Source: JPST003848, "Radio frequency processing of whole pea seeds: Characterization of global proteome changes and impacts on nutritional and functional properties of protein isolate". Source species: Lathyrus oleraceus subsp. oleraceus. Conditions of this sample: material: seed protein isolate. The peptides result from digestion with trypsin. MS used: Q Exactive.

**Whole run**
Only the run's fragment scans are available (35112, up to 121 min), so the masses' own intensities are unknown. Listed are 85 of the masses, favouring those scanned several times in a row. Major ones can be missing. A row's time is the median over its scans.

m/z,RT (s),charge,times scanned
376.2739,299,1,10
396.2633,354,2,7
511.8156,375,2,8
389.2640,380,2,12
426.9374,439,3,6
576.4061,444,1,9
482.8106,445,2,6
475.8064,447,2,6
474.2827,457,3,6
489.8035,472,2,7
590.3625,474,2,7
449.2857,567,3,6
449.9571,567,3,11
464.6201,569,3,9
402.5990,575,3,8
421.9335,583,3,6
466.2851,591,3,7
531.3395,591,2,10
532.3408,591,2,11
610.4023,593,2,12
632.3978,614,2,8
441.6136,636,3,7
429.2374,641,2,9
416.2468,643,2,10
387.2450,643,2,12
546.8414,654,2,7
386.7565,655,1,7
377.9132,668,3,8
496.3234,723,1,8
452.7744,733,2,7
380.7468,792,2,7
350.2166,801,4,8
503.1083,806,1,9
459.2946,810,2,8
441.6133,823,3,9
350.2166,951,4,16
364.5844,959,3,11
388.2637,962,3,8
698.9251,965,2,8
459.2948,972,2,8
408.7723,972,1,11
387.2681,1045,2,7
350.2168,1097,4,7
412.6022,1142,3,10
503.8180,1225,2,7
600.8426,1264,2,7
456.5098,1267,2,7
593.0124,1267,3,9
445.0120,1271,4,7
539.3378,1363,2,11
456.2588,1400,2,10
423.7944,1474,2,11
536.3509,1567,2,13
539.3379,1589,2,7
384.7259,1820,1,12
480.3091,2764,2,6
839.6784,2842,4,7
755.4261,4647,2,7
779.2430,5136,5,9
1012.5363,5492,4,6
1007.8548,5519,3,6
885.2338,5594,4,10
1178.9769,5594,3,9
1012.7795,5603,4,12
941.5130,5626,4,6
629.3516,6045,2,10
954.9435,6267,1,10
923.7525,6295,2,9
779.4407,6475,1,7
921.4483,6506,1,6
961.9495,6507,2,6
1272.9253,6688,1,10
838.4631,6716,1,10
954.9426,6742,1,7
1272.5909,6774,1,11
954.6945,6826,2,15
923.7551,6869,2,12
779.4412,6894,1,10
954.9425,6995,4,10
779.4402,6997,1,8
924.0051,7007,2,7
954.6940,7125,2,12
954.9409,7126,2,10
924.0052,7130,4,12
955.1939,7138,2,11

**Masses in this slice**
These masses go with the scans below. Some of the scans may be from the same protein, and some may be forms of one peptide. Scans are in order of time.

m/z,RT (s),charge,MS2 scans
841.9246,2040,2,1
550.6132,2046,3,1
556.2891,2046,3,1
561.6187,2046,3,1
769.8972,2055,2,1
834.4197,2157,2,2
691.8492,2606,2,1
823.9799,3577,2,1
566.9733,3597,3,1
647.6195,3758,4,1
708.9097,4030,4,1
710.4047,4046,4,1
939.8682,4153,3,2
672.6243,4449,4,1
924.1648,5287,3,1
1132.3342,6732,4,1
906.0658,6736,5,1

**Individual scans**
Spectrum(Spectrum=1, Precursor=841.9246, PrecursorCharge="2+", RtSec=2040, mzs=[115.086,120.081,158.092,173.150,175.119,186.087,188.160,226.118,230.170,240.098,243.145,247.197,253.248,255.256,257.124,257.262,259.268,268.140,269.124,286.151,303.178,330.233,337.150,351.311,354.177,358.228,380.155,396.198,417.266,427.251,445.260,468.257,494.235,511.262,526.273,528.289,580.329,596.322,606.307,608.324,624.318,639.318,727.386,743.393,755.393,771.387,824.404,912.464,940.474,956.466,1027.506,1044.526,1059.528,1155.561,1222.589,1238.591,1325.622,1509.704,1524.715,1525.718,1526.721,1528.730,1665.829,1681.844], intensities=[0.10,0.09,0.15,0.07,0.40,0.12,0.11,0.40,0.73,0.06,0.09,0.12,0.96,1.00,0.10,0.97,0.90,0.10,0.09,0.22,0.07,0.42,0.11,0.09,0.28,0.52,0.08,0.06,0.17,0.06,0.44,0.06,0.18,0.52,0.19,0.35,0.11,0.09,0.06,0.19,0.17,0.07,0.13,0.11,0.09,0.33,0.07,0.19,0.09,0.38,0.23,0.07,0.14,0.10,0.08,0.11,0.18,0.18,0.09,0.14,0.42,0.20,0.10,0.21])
Assignment: unidentified

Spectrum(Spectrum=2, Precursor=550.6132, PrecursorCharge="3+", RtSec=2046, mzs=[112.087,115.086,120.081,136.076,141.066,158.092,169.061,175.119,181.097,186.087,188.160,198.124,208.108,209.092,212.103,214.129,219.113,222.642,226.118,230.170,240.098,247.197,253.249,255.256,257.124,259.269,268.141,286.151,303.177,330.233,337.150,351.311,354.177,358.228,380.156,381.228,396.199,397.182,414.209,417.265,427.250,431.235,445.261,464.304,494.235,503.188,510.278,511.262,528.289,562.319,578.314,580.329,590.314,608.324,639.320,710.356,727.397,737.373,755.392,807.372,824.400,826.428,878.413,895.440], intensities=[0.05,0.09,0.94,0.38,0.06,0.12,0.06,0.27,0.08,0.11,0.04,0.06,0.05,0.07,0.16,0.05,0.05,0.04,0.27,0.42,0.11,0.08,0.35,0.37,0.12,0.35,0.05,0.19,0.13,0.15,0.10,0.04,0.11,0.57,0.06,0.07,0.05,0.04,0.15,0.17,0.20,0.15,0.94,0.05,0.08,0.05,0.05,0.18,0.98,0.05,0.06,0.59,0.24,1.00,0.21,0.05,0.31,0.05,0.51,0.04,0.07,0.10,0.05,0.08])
Assignment: [TMT6plex]-QSYFANAQ[Ammonia-loss]PQQR
ID confidence: 50%
Other contenders: [TMT6plex]-QSYFAN[Ammonia-loss]AQPQQR - 15%; [TMT6plex]-QSYFANAQPQ[Ammonia-loss]QR - 5%; something unlisted - 30%
The site of the modification is ambiguous.
Protein: Cupin type-1 domain-containing protein (KIW84_050650, A0A9D5AEW2), if the peptide is right
Identified fragments for the first candidate: 112.09 [immonium R-NH3] | 120.08 [immonium F] | 136.08 [immonium Y] | 158.09 [y1-NH3] | 175.12 [y1] | 181.10 [int(Q[Ammonia-loss]P-CO)] | 186.09 [int(AN)] | 198.12 [int(PQ-CO)] | 209.09 [int(Q[Ammonia-loss]P)] | 219.11 [int(FA)] | 226.12 [int(PQ)] | 230.17 [whole tag] | 257.12 [int(QQ)] | 286.15 [y2-NH3] | 303.18 [y2] | 330.23 [a1] | 337.15 [int(Q[Ammonia-loss]PQ)] | 354.18 [int(PQQ)] | 358.23 [b1] | 414.21 [y3-NH3] | 417.27 [a2] | 427.25 [b2-H2O] | 431.24 [y3] | 445.26 [b2] | 510.28 [y4-H2O] | 511.26 [y4-NH3] | 528.29 [y4] | 580.33 [a3] | 590.31 [b3-H2O] | 608.32 [b3] | 639.32 [y5] | 710.36 [y6] | 727.40 [a4] | 755.39 [b4] | 807.37 [y7-NH3] | 824.40 [y7] | 826.43 [b5] | 878.41 [y8-NH3] | 895.44 [y8]

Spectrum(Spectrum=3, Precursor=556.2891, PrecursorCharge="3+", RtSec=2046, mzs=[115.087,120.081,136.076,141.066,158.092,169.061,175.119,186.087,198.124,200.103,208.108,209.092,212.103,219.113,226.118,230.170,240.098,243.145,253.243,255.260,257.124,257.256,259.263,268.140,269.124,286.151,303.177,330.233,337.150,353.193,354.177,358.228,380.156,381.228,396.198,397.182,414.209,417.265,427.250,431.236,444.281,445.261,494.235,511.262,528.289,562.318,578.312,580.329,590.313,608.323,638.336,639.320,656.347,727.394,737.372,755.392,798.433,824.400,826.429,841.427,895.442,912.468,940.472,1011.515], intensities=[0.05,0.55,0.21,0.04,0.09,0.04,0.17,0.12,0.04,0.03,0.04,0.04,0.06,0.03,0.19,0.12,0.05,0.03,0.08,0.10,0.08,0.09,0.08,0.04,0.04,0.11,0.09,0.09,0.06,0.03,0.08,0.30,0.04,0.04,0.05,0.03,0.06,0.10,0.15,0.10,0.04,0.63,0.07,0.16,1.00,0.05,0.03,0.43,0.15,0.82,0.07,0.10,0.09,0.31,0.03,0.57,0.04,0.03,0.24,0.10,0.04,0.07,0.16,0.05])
Assignment: [TMT6plex]-QSYFANAQPQQR
ID confidence: 99%
Protein: Cupin type-1 domain-containing protein (KIW84_050650, A0A9D5AEW2)
Identified fragments: 120.08 [immonium F] | 136.08 [immonium Y] | 158.09 [y1-NH3] | 175.12 [y1] | 186.09 [int(AN)] | 198.12 [int(QP-CO)] | 200.10 [int(AQ)] | 219.11 [int(FA)] | 226.12 [int(QP)] | 230.17 [whole tag] | 257.12 [int(QQ)] | 286.15 [y2-NH3] | 303.18 [y2] | 330.23 [a1] | 354.18 [int(QPQ)] | 358.23 [b1] | 414.21 [y3-NH3] | 417.27 [a2] | 427.25 [b2-H2O] | 431.24 [y3] | 445.26 [b2] | 511.26 [y4-NH3] | 528.29 [y4] | 580.33 [a3] | 590.31 [b3-H2O] | 608.32 [b3] | 639.32 [y5-NH3] | 656.35 [y5] | 727.39 [a4] | 755.39 [b4] | 798.43 [a5] | 824.40 [y7-NH3] | 826.43 [b5] | 841.43 [y7] | 895.44 [y8-NH3] | 912.47 [y8] | 940.47 [b6] | 1011.52 [b7]

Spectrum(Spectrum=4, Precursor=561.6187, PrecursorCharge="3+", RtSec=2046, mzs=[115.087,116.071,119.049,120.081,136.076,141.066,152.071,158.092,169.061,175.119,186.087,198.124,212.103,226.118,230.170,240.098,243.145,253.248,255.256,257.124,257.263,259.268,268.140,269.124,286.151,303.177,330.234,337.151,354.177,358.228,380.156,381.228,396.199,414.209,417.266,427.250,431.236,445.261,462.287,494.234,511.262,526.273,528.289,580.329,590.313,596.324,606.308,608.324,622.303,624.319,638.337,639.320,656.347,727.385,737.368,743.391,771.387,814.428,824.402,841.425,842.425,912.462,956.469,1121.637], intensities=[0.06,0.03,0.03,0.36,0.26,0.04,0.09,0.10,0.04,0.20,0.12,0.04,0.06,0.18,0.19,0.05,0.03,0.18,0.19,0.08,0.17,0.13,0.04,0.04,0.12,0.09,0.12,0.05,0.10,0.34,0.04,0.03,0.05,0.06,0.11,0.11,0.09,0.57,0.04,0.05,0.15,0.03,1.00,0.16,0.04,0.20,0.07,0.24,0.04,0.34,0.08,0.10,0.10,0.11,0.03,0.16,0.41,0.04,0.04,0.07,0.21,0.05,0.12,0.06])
Assignment: unidentified

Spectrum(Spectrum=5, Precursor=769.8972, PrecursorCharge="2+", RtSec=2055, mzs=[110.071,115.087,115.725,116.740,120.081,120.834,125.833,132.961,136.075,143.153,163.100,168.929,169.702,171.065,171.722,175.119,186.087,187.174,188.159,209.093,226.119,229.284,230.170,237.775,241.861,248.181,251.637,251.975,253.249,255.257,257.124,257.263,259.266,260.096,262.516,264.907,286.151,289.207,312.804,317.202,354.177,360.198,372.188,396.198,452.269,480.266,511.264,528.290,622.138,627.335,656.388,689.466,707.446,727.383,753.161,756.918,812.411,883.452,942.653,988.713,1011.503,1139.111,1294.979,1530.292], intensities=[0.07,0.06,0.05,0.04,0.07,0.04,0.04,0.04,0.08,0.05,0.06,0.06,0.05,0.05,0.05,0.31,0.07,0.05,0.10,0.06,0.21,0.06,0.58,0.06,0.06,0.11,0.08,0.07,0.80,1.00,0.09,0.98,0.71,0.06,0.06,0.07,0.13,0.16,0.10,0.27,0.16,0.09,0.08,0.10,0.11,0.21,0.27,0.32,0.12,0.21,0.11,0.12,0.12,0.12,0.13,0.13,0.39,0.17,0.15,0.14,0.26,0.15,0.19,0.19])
Relative to scan 3, the neutral mass is about 128.07 Da lighter. The peaks in common include scan 3's y1 and y4. Shifted by that mass: scan 3's b2 to 317.20 (b1 here), b3 to 480.27 (b2 here), b4 to 627.34 (b3 here), b6 to 812.41 (b5 here), b7 to 883.45 (b6 here).
Assignment: [TMT6plex]-SYFANAQPQQR
ID confidence: 99%
Protein: Cupin type-1 domain-containing protein (KIW84_050650, A0A9D5AEW2)
Identified fragments: 120.08 [immonium F] | 136.08 [immonium Y] | 175.12 [y1] | 230.17 [whole tag] | 257.12 [int(ANA)] | 286.15 [y2-NH3] | 289.21 [a1] | 317.20 [b1] | 354.18 [int(QPQ)] | 452.27 [a2] | 480.27 [b2] | 511.26 [y4-NH3] | 528.29 [y4] | 627.34 [b3] | 727.38 [y6] | 812.41 [b5] | 883.45 [b6] | 1011.50 [b7]

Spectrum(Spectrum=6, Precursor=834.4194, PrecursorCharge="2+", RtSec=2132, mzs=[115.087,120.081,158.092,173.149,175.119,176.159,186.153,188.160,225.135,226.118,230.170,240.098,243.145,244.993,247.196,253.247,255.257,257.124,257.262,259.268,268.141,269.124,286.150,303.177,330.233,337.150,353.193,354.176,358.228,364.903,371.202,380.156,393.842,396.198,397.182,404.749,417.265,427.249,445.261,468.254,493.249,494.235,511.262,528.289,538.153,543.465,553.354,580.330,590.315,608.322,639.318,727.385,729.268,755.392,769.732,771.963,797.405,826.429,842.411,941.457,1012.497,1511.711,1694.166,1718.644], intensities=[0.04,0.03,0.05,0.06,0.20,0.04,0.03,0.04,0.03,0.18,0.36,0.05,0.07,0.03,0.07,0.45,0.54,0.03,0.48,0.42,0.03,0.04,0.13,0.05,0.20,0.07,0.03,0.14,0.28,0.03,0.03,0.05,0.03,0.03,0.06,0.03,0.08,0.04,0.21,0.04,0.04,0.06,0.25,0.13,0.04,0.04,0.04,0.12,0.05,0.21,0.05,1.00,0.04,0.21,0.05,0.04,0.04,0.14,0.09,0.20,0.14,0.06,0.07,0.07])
Compared with scan 3, the neutral mass is about 0.98 Da heavier. The peaks in common include that scan's b1, b2, b3, b4, b5, y1, y2 and y4. Moved by the same mass: that scan's b6 to 941.46, b7 to 1012.50, y7 to 842.41.
Assignment: [TMT6plex]-QSYFAN[Deamidated]AQPQQR
ID confidence: 99%
Protein: Cupin type-1 domain-containing protein (KIW84_050650, A0A9D5AEW2)
Identified fragments: 120.08 [immonium F] | 158.09 [y1-NH3] | 175.12 [y1] | 226.12 [int(QP)] | 230.17 [whole tag] | 257.12 [int(QQ)] | 286.15 [y2-NH3] | 303.18 [y2] | 330.23 [a1] | 354.18 [int(QPQ)] | 358.23 [b1] | 417.27 [a2] | 427.25 [b2-H2O] | 445.26 [b2] | 511.26 [y4-NH3] | 528.29 [y4] | 580.33 [a3] | 590.32 [b3-H2O] | 608.32 [b3] | 639.32 [y5-NH3] | 727.39 [y6] | 755.39 [b4] | 826.43 [b5] | 842.41 [y7] | 941.46 [b6] | 1012.50 [b7]

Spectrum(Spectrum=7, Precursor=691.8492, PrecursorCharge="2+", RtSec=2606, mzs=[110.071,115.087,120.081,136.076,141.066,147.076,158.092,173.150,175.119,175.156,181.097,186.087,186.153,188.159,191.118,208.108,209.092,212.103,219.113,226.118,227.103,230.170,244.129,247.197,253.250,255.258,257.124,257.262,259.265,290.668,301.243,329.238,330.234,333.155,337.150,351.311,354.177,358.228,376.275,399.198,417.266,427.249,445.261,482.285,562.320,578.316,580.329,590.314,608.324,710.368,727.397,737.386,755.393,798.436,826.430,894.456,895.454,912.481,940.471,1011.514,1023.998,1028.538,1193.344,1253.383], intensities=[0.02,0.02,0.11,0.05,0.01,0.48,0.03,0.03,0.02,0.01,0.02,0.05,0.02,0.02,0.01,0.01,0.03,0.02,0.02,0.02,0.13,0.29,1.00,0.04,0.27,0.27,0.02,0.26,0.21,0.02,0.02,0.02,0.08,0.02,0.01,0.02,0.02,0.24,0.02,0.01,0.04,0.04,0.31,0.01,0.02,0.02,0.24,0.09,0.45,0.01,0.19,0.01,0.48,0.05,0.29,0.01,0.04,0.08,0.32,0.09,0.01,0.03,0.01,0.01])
Relative to scan 3, the neutral mass is about 284.16 Da lighter. The peaks in common include that scan's b1, b2, b3, b4, b5, b6 and b7. Moved by the same mass: scan 3's y3 to 147.08 (y1 here), y4 to 244.13 (y2 here).
Assignment: [TMT6plex]-QSYFANAQPQ
ID confidence: 99%
Protein: Cupin type-1 domain-containing protein (KIW84_050650, A0A9D5AEW2)
Identified fragments: 120.08 [immonium F] | 136.08 [immonium Y] | 147.08 [y1] | 158.09 [int(AN-CO)] | 186.09 [int(AN)] | 191.12 [int(FA-CO)] | 219.11 [int(FA)] | 226.12 [y2-H2O] | 227.10 [y2-NH3] | 230.17 [whole tag] | 244.13 [y2] | 257.12 [int(ANA)] | 330.23 [a1] | 333.16 [int(FAN)] | 354.18 [y3-H2O] | 358.23 [b1] | 417.27 [a2] | 427.25 [b2-H2O] | 445.26 [b2] | 580.33 [a3] | 590.31 [b3-H2O] | 608.32 [b3] | 727.40 [a4] | 737.39 [b4-H2O] | 755.39 [b4] | 798.44 [a5] | 826.43 [b5] | 912.48 [a6] | 940.47 [b6] | 1011.51 [b7]

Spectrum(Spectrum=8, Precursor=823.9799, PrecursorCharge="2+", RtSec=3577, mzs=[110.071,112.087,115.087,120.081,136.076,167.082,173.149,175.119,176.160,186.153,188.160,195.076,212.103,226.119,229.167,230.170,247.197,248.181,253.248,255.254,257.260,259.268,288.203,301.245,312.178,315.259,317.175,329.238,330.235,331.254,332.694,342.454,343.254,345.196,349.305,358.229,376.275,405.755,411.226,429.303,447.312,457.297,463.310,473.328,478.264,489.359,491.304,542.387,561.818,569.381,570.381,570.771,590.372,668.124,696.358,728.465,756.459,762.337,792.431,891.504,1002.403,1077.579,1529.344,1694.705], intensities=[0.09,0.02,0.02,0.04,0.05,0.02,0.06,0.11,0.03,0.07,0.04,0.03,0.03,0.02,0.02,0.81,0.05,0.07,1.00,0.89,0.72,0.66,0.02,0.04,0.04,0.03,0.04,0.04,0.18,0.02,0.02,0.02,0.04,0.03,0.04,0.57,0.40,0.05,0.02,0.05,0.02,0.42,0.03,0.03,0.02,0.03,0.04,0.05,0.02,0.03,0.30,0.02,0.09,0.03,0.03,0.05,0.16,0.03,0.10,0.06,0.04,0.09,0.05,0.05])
Assignment: [TMT6plex]-QVIWVSDVDK[TMT6plex]
ID confidence: 99%
Protein: Chloride conductance regulatory protein ICln (KIW84_074758, A0A9D4VTN0)
Identified fragments: 230.17 [whole tag] | 330.24 [a1] | 358.23 [b1] | 376.28 [y1] | 429.30 [a2] | 457.30 [b2] | 491.30 [y2] | 542.39 [a3] | 570.38 [b3] | 590.37 [y3] | 728.47 [a4] | 756.46 [b4] | 792.43 [y5] | 891.50 [y6] | 1077.58 [y7]

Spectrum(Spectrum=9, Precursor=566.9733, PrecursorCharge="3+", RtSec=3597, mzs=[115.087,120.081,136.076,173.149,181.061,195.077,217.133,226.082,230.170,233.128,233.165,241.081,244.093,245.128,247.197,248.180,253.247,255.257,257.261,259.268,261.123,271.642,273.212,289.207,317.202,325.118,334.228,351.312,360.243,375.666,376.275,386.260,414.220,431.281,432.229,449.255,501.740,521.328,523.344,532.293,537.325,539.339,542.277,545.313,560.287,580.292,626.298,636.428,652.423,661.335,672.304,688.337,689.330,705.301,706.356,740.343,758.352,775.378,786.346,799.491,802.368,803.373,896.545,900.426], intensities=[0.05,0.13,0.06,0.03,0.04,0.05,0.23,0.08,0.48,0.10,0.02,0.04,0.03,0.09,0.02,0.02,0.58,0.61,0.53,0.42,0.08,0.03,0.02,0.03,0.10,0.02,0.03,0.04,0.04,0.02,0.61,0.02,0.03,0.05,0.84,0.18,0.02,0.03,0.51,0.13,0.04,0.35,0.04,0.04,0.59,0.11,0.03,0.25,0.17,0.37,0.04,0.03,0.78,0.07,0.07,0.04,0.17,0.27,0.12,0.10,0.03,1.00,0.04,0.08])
Assignment: unassigned

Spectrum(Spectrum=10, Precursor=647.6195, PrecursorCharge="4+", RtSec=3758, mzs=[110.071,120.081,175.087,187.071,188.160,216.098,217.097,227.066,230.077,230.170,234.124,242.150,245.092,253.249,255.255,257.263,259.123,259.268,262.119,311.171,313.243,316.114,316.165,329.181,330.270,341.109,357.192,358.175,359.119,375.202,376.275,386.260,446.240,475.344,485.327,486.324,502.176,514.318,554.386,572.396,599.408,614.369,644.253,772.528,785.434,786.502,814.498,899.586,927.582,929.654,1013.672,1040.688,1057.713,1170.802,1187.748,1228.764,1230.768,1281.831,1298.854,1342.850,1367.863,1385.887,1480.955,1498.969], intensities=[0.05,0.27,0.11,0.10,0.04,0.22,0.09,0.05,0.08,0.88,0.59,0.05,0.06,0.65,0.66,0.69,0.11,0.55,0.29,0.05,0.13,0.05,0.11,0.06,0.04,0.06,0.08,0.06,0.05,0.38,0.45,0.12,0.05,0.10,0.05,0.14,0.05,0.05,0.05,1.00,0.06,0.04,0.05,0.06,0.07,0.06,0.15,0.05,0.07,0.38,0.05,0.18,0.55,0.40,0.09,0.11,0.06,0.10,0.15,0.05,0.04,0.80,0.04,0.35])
Assignment: NFLAGEEDNVISQIQK[TMT6plex]PVK[TMT6plex]
ID confidence: 99%
Protein: Cupin type-1 domain-containing protein (KIW84_050650, A0A9D5AEW2)
Identified fragments: 120.08 [immonium F] | 187.07 [int(GE)] | 216.10 [int(SQ)] | 230.08 [int(DN)] | 230.17 [whole tag] | 234.12 [a2] | 242.15 [int(QI)] | 245.09 [b2-NH3] | 262.12 [b2] | 311.17 [int(ISQ-H2O)] | 316.11 [int(GEE)] | 329.18 [int(ISQ)] | 341.11 [int(EDN-H2O)] | 357.19 [b3-H2O] | 358.18 [b3-NH3] | 359.12 [int(EDN)] | 375.20 [b3] | 376.28 [y1] | 446.24 [b4] | 475.34 [y2] | 486.32 [int(QK[TMT6plex])] | 554.39 [y3-H2O] | 572.40 [y3] | 599.41 [int(IQK[TMT6plex])] | 929.65 [y4] | 1040.69 [y5-NH3] | 1057.71 [y5] | 1170.80 [y6] | 1281.83 [y7-NH3] | 1298.85 [y7] | 1385.89 [y8] | 1480.96 [y9-H2O] | 1498.97 [y9]

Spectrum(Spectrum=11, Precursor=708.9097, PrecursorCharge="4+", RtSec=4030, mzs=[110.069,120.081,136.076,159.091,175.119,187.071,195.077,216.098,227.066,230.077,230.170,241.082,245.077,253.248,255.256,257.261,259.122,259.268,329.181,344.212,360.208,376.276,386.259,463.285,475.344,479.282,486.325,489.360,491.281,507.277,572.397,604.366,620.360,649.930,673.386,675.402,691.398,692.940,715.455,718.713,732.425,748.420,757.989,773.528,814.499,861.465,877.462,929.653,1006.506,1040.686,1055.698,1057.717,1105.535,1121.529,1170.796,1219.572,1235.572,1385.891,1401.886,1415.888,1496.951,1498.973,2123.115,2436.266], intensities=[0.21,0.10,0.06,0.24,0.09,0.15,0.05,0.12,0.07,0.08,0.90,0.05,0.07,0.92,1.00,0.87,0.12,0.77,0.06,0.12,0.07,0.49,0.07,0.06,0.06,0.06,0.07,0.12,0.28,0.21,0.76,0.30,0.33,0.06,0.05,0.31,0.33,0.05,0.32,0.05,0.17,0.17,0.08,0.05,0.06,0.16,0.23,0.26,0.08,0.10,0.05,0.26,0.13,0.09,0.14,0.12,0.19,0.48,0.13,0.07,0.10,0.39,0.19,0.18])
Assignment: no peptide assigned

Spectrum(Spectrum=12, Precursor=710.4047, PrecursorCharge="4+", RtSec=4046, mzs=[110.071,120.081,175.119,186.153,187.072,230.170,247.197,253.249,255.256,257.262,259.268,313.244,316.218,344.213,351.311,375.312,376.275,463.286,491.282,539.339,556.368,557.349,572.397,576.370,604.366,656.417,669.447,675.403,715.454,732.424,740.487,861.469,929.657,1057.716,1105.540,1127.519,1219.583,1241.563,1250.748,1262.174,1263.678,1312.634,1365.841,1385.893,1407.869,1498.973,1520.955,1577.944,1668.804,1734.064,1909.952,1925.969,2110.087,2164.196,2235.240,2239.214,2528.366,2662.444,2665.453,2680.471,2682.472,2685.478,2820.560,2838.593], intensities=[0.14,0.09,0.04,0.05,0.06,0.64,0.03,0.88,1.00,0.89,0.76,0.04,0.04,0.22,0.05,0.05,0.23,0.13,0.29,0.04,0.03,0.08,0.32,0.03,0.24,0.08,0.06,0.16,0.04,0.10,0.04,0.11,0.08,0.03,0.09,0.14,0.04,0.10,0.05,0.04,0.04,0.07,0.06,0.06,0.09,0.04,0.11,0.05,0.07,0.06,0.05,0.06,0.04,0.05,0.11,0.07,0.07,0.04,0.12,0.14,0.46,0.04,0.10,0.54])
Compared with scan 10, this peptide measures about 251.14 Da heavier. The peaks in common include scan 10's y1, y3, y4, y5, y8 and y9.
Assignment: [TMT6plex]-NFLAGEEDNVISQIQK[TMT6plex]PVK[TMT6plex] + a sodium ion in place of a proton (+21.982 Da) (site open)
ID confidence: 90%
Protein: Cupin type-1 domain-containing protein (KIW84_050650, A0A9D5AEW2)
Identified fragments: 120.08 [immonium F] | 230.17 [whole tag] | 316.22 [a1] | 344.21 [b1] | 376.28 [y1] | 463.29 [a2] | 491.28 [b2] | 572.40 [y3] | 576.37 [a3] | 604.37 [b3] | 675.40 [b4] | 732.42 [b5] | 861.47 [b6] | 929.66 [y4] | 1057.72 [y5] | 1127.52 [b8] | 1241.56 [b9] | 1385.89 [y8] | 1498.97 [y9] | 1668.80 [b13] | 1909.95 [b15] | 2164.20 [y15] | 2235.24 [y16] | 2838.59 [p]

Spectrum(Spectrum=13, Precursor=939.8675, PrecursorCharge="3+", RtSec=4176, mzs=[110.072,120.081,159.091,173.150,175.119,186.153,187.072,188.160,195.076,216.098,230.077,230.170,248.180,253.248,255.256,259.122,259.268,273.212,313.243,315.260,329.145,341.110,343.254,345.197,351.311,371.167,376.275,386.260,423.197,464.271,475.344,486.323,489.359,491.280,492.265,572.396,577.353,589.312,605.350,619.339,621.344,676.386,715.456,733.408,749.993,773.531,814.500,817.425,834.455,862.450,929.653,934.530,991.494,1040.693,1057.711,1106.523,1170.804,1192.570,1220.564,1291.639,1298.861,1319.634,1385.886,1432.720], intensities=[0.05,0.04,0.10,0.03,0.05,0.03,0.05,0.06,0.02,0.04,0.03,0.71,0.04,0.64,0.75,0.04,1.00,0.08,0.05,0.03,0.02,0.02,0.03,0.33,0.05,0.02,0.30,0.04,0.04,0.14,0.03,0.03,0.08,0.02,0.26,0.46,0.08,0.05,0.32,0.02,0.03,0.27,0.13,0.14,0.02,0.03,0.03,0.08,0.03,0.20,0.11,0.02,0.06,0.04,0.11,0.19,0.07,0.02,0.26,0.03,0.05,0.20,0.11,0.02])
Relative to scan 10, the neutral mass is about 230.13 Da heavier. The peaks in common include scan 10's y1, y2, y3, y4, y5, y6, y7 and y8. Moved by the same mass: that scan's b4 to 676.39.
Assignment: [TMT6plex]-N[Deamidated]FLAGEEDNVISQIQK[TMT6plex]PVK[TMT6plex]
ID confidence: 99%
Protein: Cupin type-1 domain-containing protein (KIW84_050650, A0A9D5AEW2)
Identified fragments: 120.08 [immonium F] | 187.07 [int(GE)] | 216.10 [int(SQ)] | 230.08 [int(DN)] | 230.17 [whole tag] | 329.15 [int(DNV)] | 345.20 [b1] | 376.28 [y1] | 464.27 [a2] | 475.34 [y2] | 486.32 [int(QK[TMT6plex])] | 492.27 [b2] | 572.40 [y3] | 577.35 [a3] | 605.35 [b3] | 676.39 [b4] | 733.41 [b5] | 749.99 [y9^2] | 834.46 [a6] | 862.45 [b6] | 929.65 [y4] | 991.49 [b7] | 1040.69 [y5-NH3] | 1057.71 [y5] | 1106.52 [b8] | 1170.80 [y6] | 1192.57 [a9] | 1220.56 [b9] | 1291.64 [a10] | 1298.86 [y7] | 1319.63 [b10] | 1385.89 [y8] | 1432.72 [b11]

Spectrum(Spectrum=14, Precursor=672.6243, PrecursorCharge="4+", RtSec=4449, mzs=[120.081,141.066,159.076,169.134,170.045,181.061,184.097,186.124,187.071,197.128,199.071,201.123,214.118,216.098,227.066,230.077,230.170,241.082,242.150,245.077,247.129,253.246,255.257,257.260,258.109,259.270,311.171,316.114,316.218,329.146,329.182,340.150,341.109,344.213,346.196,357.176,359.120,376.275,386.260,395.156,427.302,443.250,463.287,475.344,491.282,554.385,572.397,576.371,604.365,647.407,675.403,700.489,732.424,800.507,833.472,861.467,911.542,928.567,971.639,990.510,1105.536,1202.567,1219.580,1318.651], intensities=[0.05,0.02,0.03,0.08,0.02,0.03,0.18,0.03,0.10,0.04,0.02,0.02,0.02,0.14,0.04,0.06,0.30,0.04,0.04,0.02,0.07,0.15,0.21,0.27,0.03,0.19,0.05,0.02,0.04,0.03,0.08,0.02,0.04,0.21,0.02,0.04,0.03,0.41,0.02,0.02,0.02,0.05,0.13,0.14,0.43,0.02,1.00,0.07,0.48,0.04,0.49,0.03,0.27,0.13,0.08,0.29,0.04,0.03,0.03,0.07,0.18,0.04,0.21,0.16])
Relative to scan 10, the neutral mass is about 100.02 Da heavier. Recurring here: that scan's y1, y2 and y3.
Assignment: [TMT6plex]-NFLAGEEDNVISQIQK[Succinyl]PVK[TMT6plex]
ID confidence: 90%
Protein: Cupin type-1 domain-containing protein (KIW84_050650, A0A9D5AEW2)
Identified fragments: 120.08 [immonium F] | 159.08 [int(GE-CO)] | 169.13 [int(PV-CO)] | 186.12 [int(NV-CO)] | 187.07 [int(GE)] | 197.13 [int(PV)] | 201.12 [int(IS)] | 214.12 [int(NV)] | 216.10 [int(SQ)] | 227.07 [int(ED-H2O)] | 230.08 [int(DN)] | 230.17 [whole tag] | 242.15 [int(QI)] | 245.08 [int(ED)] | 258.11 [int(AGE)] | 311.17 [int(ISQ-H2O)] | 316.11 [int(GEE)] | 316.22 [a1] | 329.15 [int(DNV)] | 329.18 [int(ISQ)] | 341.11 [int(EDN-H2O)] | 344.21 [b1] | 357.18 [int(QK[Succinyl])] | 359.12 [int(EDN)] | 376.28 [y1] | 463.29 [a2] | 475.34 [y2] | 491.28 [b2] | 554.39 [y3-H2O] | 572.40 [y3] | 576.37 [a3] | 604.37 [b3] | 647.41 [a4] | 675.40 [b4] | 732.42 [b5] | 800.51 [y4] | 833.47 [a6] | 861.47 [b6] | 911.54 [y5-NH3] | 928.57 [y5] | 990.51 [b7] | 1105.54 [b8] | 1219.58 [b9] | 1318.65 [b10]

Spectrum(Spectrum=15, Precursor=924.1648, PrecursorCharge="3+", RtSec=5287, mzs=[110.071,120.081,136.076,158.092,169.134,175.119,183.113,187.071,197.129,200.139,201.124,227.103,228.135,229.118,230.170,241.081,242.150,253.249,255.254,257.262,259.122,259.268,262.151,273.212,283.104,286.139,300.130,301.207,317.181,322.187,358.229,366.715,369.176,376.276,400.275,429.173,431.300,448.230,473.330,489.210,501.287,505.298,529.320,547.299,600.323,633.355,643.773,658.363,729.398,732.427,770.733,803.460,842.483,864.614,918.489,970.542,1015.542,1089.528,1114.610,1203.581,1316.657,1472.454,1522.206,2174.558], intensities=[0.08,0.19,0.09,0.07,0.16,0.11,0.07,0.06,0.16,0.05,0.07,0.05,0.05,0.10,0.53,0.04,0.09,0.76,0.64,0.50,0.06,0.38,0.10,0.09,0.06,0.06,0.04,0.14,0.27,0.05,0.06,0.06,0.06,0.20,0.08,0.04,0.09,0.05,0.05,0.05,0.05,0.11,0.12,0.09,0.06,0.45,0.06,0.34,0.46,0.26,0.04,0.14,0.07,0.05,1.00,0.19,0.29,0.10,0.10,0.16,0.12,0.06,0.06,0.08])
Assignment: [TMT6plex]-AGFQVADPVLQVINGQEVEVWSR
ID confidence: 99%
Protein: UTP-monosaccharide-1-phosphate uridylyltransferase (KIW84_052563, A0A9D5AHL3)
Identified fragments: 120.08 [immonium F] | 158.09 [y1-NH3] | 175.12 [y1] | 230.17 [whole tag] | 262.15 [y2] | 273.21 [a1] | 286.14 [int(VAD)] | 300.13 [int(NGQ)] | 301.21 [b1] | 358.23 [b2] | 429.17 [int(NGQE)] | 448.23 [y3] | 505.30 [b3] | 547.30 [y4] | 633.36 [b4] | 732.43 [b5] | 803.46 [b6] | 918.49 [b7] | 1015.54 [b8] | 1089.53 [y9] | 1114.61 [b9] | 1203.58 [y10] | 1316.66 [y11]

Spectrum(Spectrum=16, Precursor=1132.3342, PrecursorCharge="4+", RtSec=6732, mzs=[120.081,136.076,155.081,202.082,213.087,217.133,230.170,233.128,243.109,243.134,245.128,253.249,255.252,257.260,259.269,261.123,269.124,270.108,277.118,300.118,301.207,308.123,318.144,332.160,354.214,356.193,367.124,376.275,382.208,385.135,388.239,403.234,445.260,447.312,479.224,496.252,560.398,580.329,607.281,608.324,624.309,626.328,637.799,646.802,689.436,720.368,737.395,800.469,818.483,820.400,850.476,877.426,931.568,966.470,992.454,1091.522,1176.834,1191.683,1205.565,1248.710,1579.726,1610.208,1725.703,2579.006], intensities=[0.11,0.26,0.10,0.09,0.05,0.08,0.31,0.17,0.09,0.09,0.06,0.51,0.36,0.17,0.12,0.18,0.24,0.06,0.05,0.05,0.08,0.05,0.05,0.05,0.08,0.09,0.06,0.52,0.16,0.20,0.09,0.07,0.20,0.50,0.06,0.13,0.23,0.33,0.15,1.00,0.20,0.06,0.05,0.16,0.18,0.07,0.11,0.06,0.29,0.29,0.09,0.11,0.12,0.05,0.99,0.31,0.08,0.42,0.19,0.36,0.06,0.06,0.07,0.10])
Assignment: [TMT6plex]-ASGYPDGDVNSETGYSPFPGNINQLILELGPYIEELAK[TMT6plex]
ID confidence: 90%
Protein: UTP-monosaccharide-1-phosphate uridylyltransferase (KIW84_052563, A0A9D5AHL3)
Identified fragments: 120.08 [immonium F] | 136.08 [immonium Y] | 155.08 [int(PG)] | 202.08 [int(NS)] | 213.09 [int(PD)] | 217.13 [int(PF-CO)] | 230.17 [whole tag] | 233.13 [int(YP-CO)] | 243.11 [int(NQ)] | 243.13 [int(LE)] | 245.13 [int(PF)] | 261.12 [int(YP)] | 269.12 [int(PGN)] | 270.11 [int(PDG)] | 301.21 [b1] | 308.12 [int(SGY)] | 318.14 [int(GYP)] | 332.16 [int(SPF)] | 356.19 [int(INQ)] | 376.28 [y1] | 382.21 [int(PGNI)] | 385.14 [int(PDGD)] | 388.24 [b2] | 445.26 [b3] | 447.31 [y2] | 496.25 [int(PGNIN)] | 560.40 [y3] | 580.33 [a4] | 608.32 [b4] | 624.31 [int(PGNINQ)] | 626.33 [int(PFPGNI)] | 689.44 [y4] | 800.47 [y5-H2O] | 818.48 [y5] | 820.40 [b6] | 877.43 [b7] | 931.57 [y6] | 992.45 [b8] | 1091.52 [b9] | 1191.68 [y8] | 1205.57 [b10] | 1248.71 [y9]

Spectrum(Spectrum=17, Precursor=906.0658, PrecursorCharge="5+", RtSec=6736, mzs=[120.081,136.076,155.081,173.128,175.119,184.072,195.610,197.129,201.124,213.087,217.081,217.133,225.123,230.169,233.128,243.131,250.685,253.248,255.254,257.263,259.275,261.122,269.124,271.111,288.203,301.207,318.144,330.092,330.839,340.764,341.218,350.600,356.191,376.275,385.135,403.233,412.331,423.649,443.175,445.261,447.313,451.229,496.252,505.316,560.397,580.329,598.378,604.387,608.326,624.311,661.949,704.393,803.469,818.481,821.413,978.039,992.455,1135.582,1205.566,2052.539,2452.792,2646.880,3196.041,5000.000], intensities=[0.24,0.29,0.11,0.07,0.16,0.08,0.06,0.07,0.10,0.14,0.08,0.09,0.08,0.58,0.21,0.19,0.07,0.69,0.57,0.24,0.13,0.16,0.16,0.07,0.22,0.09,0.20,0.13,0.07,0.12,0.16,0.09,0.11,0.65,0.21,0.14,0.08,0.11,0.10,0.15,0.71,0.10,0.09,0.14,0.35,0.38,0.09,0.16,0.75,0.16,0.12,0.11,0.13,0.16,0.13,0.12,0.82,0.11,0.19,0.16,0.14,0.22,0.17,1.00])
The same neutral mass as scan 16, at another charge and at about the same time. Recurring here: scan 16's b3, b4, b8, b10, y1, y2, y3 and y5.
Assignment: [TMT6plex]-ASGYPDGDVNSETGYSPFPGNINQLILELGPYIEELAK[TMT6plex]
ID confidence: 60%
Other contenders: something unlisted - 40%
Protein: UTP-monosaccharide-1-phosphate uridylyltransferase (KIW84_052563, A0A9D5AHL3), if the peptide is right
Identified fragments: 120.08 [immonium F] | 136.08 [immonium Y] | 230.17 [whole tag] | 269.12 [int(PGN)] | 301.21 [b1] | 318.14 [int(GYP)] | 356.19 [int(INQ)] | 376.28 [y1] | 385.14 [int(PDGD)] | 445.26 [b3] | 447.31 [y2] | 496.25 [int(PGNIN)] | 560.40 [y3] | 580.33 [a4] | 608.33 [b4] | 624.31 [int(PGNINQ)] | 818.48 [y5] | 992.46 [b8] | 1205.57 [b10]

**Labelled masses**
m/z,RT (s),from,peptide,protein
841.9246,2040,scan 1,unlabelled,-
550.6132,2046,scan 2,[TMT6plex]-QSYFANAQ[Ammonia-loss]PQQR (uncertain),"Cupin type-1 domain-containing protein (A0A9D5AEW2), if the peptide is right"
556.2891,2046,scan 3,[TMT6plex]-QSYFANAQPQQR,Cupin type-1 domain-containing protein (A0A9D5AEW2)
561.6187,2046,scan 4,unlabelled,-
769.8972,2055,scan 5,[TMT6plex]-SYFANAQPQQR,Cupin type-1 domain-containing protein (A0A9D5AEW2)
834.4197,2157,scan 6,[TMT6plex]-QSYFAN[Deamidated]AQPQQR,Cupin type-1 domain-containing protein (A0A9D5AEW2)
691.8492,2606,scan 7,[TMT6plex]-QSYFANAQPQ,Cupin type-1 domain-containing protein (A0A9D5AEW2)
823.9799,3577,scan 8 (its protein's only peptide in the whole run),[TMT6plex]-QVIWVSDVDK[TMT6plex],Chloride conductance regulatory protein ICln (A0A9D4VTN0) (rests on one peptide)
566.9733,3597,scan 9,unlabelled,-
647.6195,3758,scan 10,NFLAGEEDNVISQIQK[TMT6plex]PVK[TMT6plex],Cupin type-1 domain-containing protein (A0A9D5AEW2)
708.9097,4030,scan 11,unlabelled,-
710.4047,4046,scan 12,"[TMT6plex]-NFLAGEEDNVISQIQK[TMT6plex]PVK[TMT6plex], carrying a sodium ion in place of a proton (+21.982 Da) at an undetermined site",Cupin type-1 domain-containing protein (A0A9D5AEW2)
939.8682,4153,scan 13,[TMT6plex]-N[Deamidated]FLAGEEDNVISQIQK[TMT6plex]PVK[TMT6plex],Cupin type-1 domain-containing protein (A0A9D5AEW2)
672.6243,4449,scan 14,[TMT6plex]-NFLAGEEDNVISQIQK[Succinyl]PVK[TMT6plex],Cupin type-1 domain-containing protein (A0A9D5AEW2)
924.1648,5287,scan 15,[TMT6plex]-AGFQVADPVLQVINGQEVEVWSR,UTP-monosaccharide-1-phosphate uridylyltransferase (A0A9D5AHL3)
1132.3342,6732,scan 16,[TMT6plex]-ASGYPDGDVNSETGYSPFPGNINQLILELGPYIEELAK[TMT6plex],UTP-monosaccharide-1-phosphate uridylyltransferase (A0A9D5AHL3)
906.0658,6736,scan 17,[TMT6plex]-ASGYPDGDVNSETGYSPFPGNINQLILELGPYIEELAK[TMT6plex] (uncertain),"UTP-monosaccharide-1-phosphate uridylyltransferase (A0A9D5AHL3), if the peptide is right"

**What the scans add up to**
- Scans 3, 5, 6, 7, 10, 12, 13 and 14: 4 peptides of Cupin type-1 domain-containing protein (KIW84_050650, A0A9D5AEW2). These scans cover residues 396-414 and 434-445 of its 463 residues. Scan 2 may belong here too.
- Scans 15 and 16: 2 peptides of UTP-monosaccharide-1-phosphate uridylyltransferase (KIW84_052563, A0A9D5AHL3). These scans cover residues 334-371 and 466-488 of its 600 residues. Scan 17 may belong here too.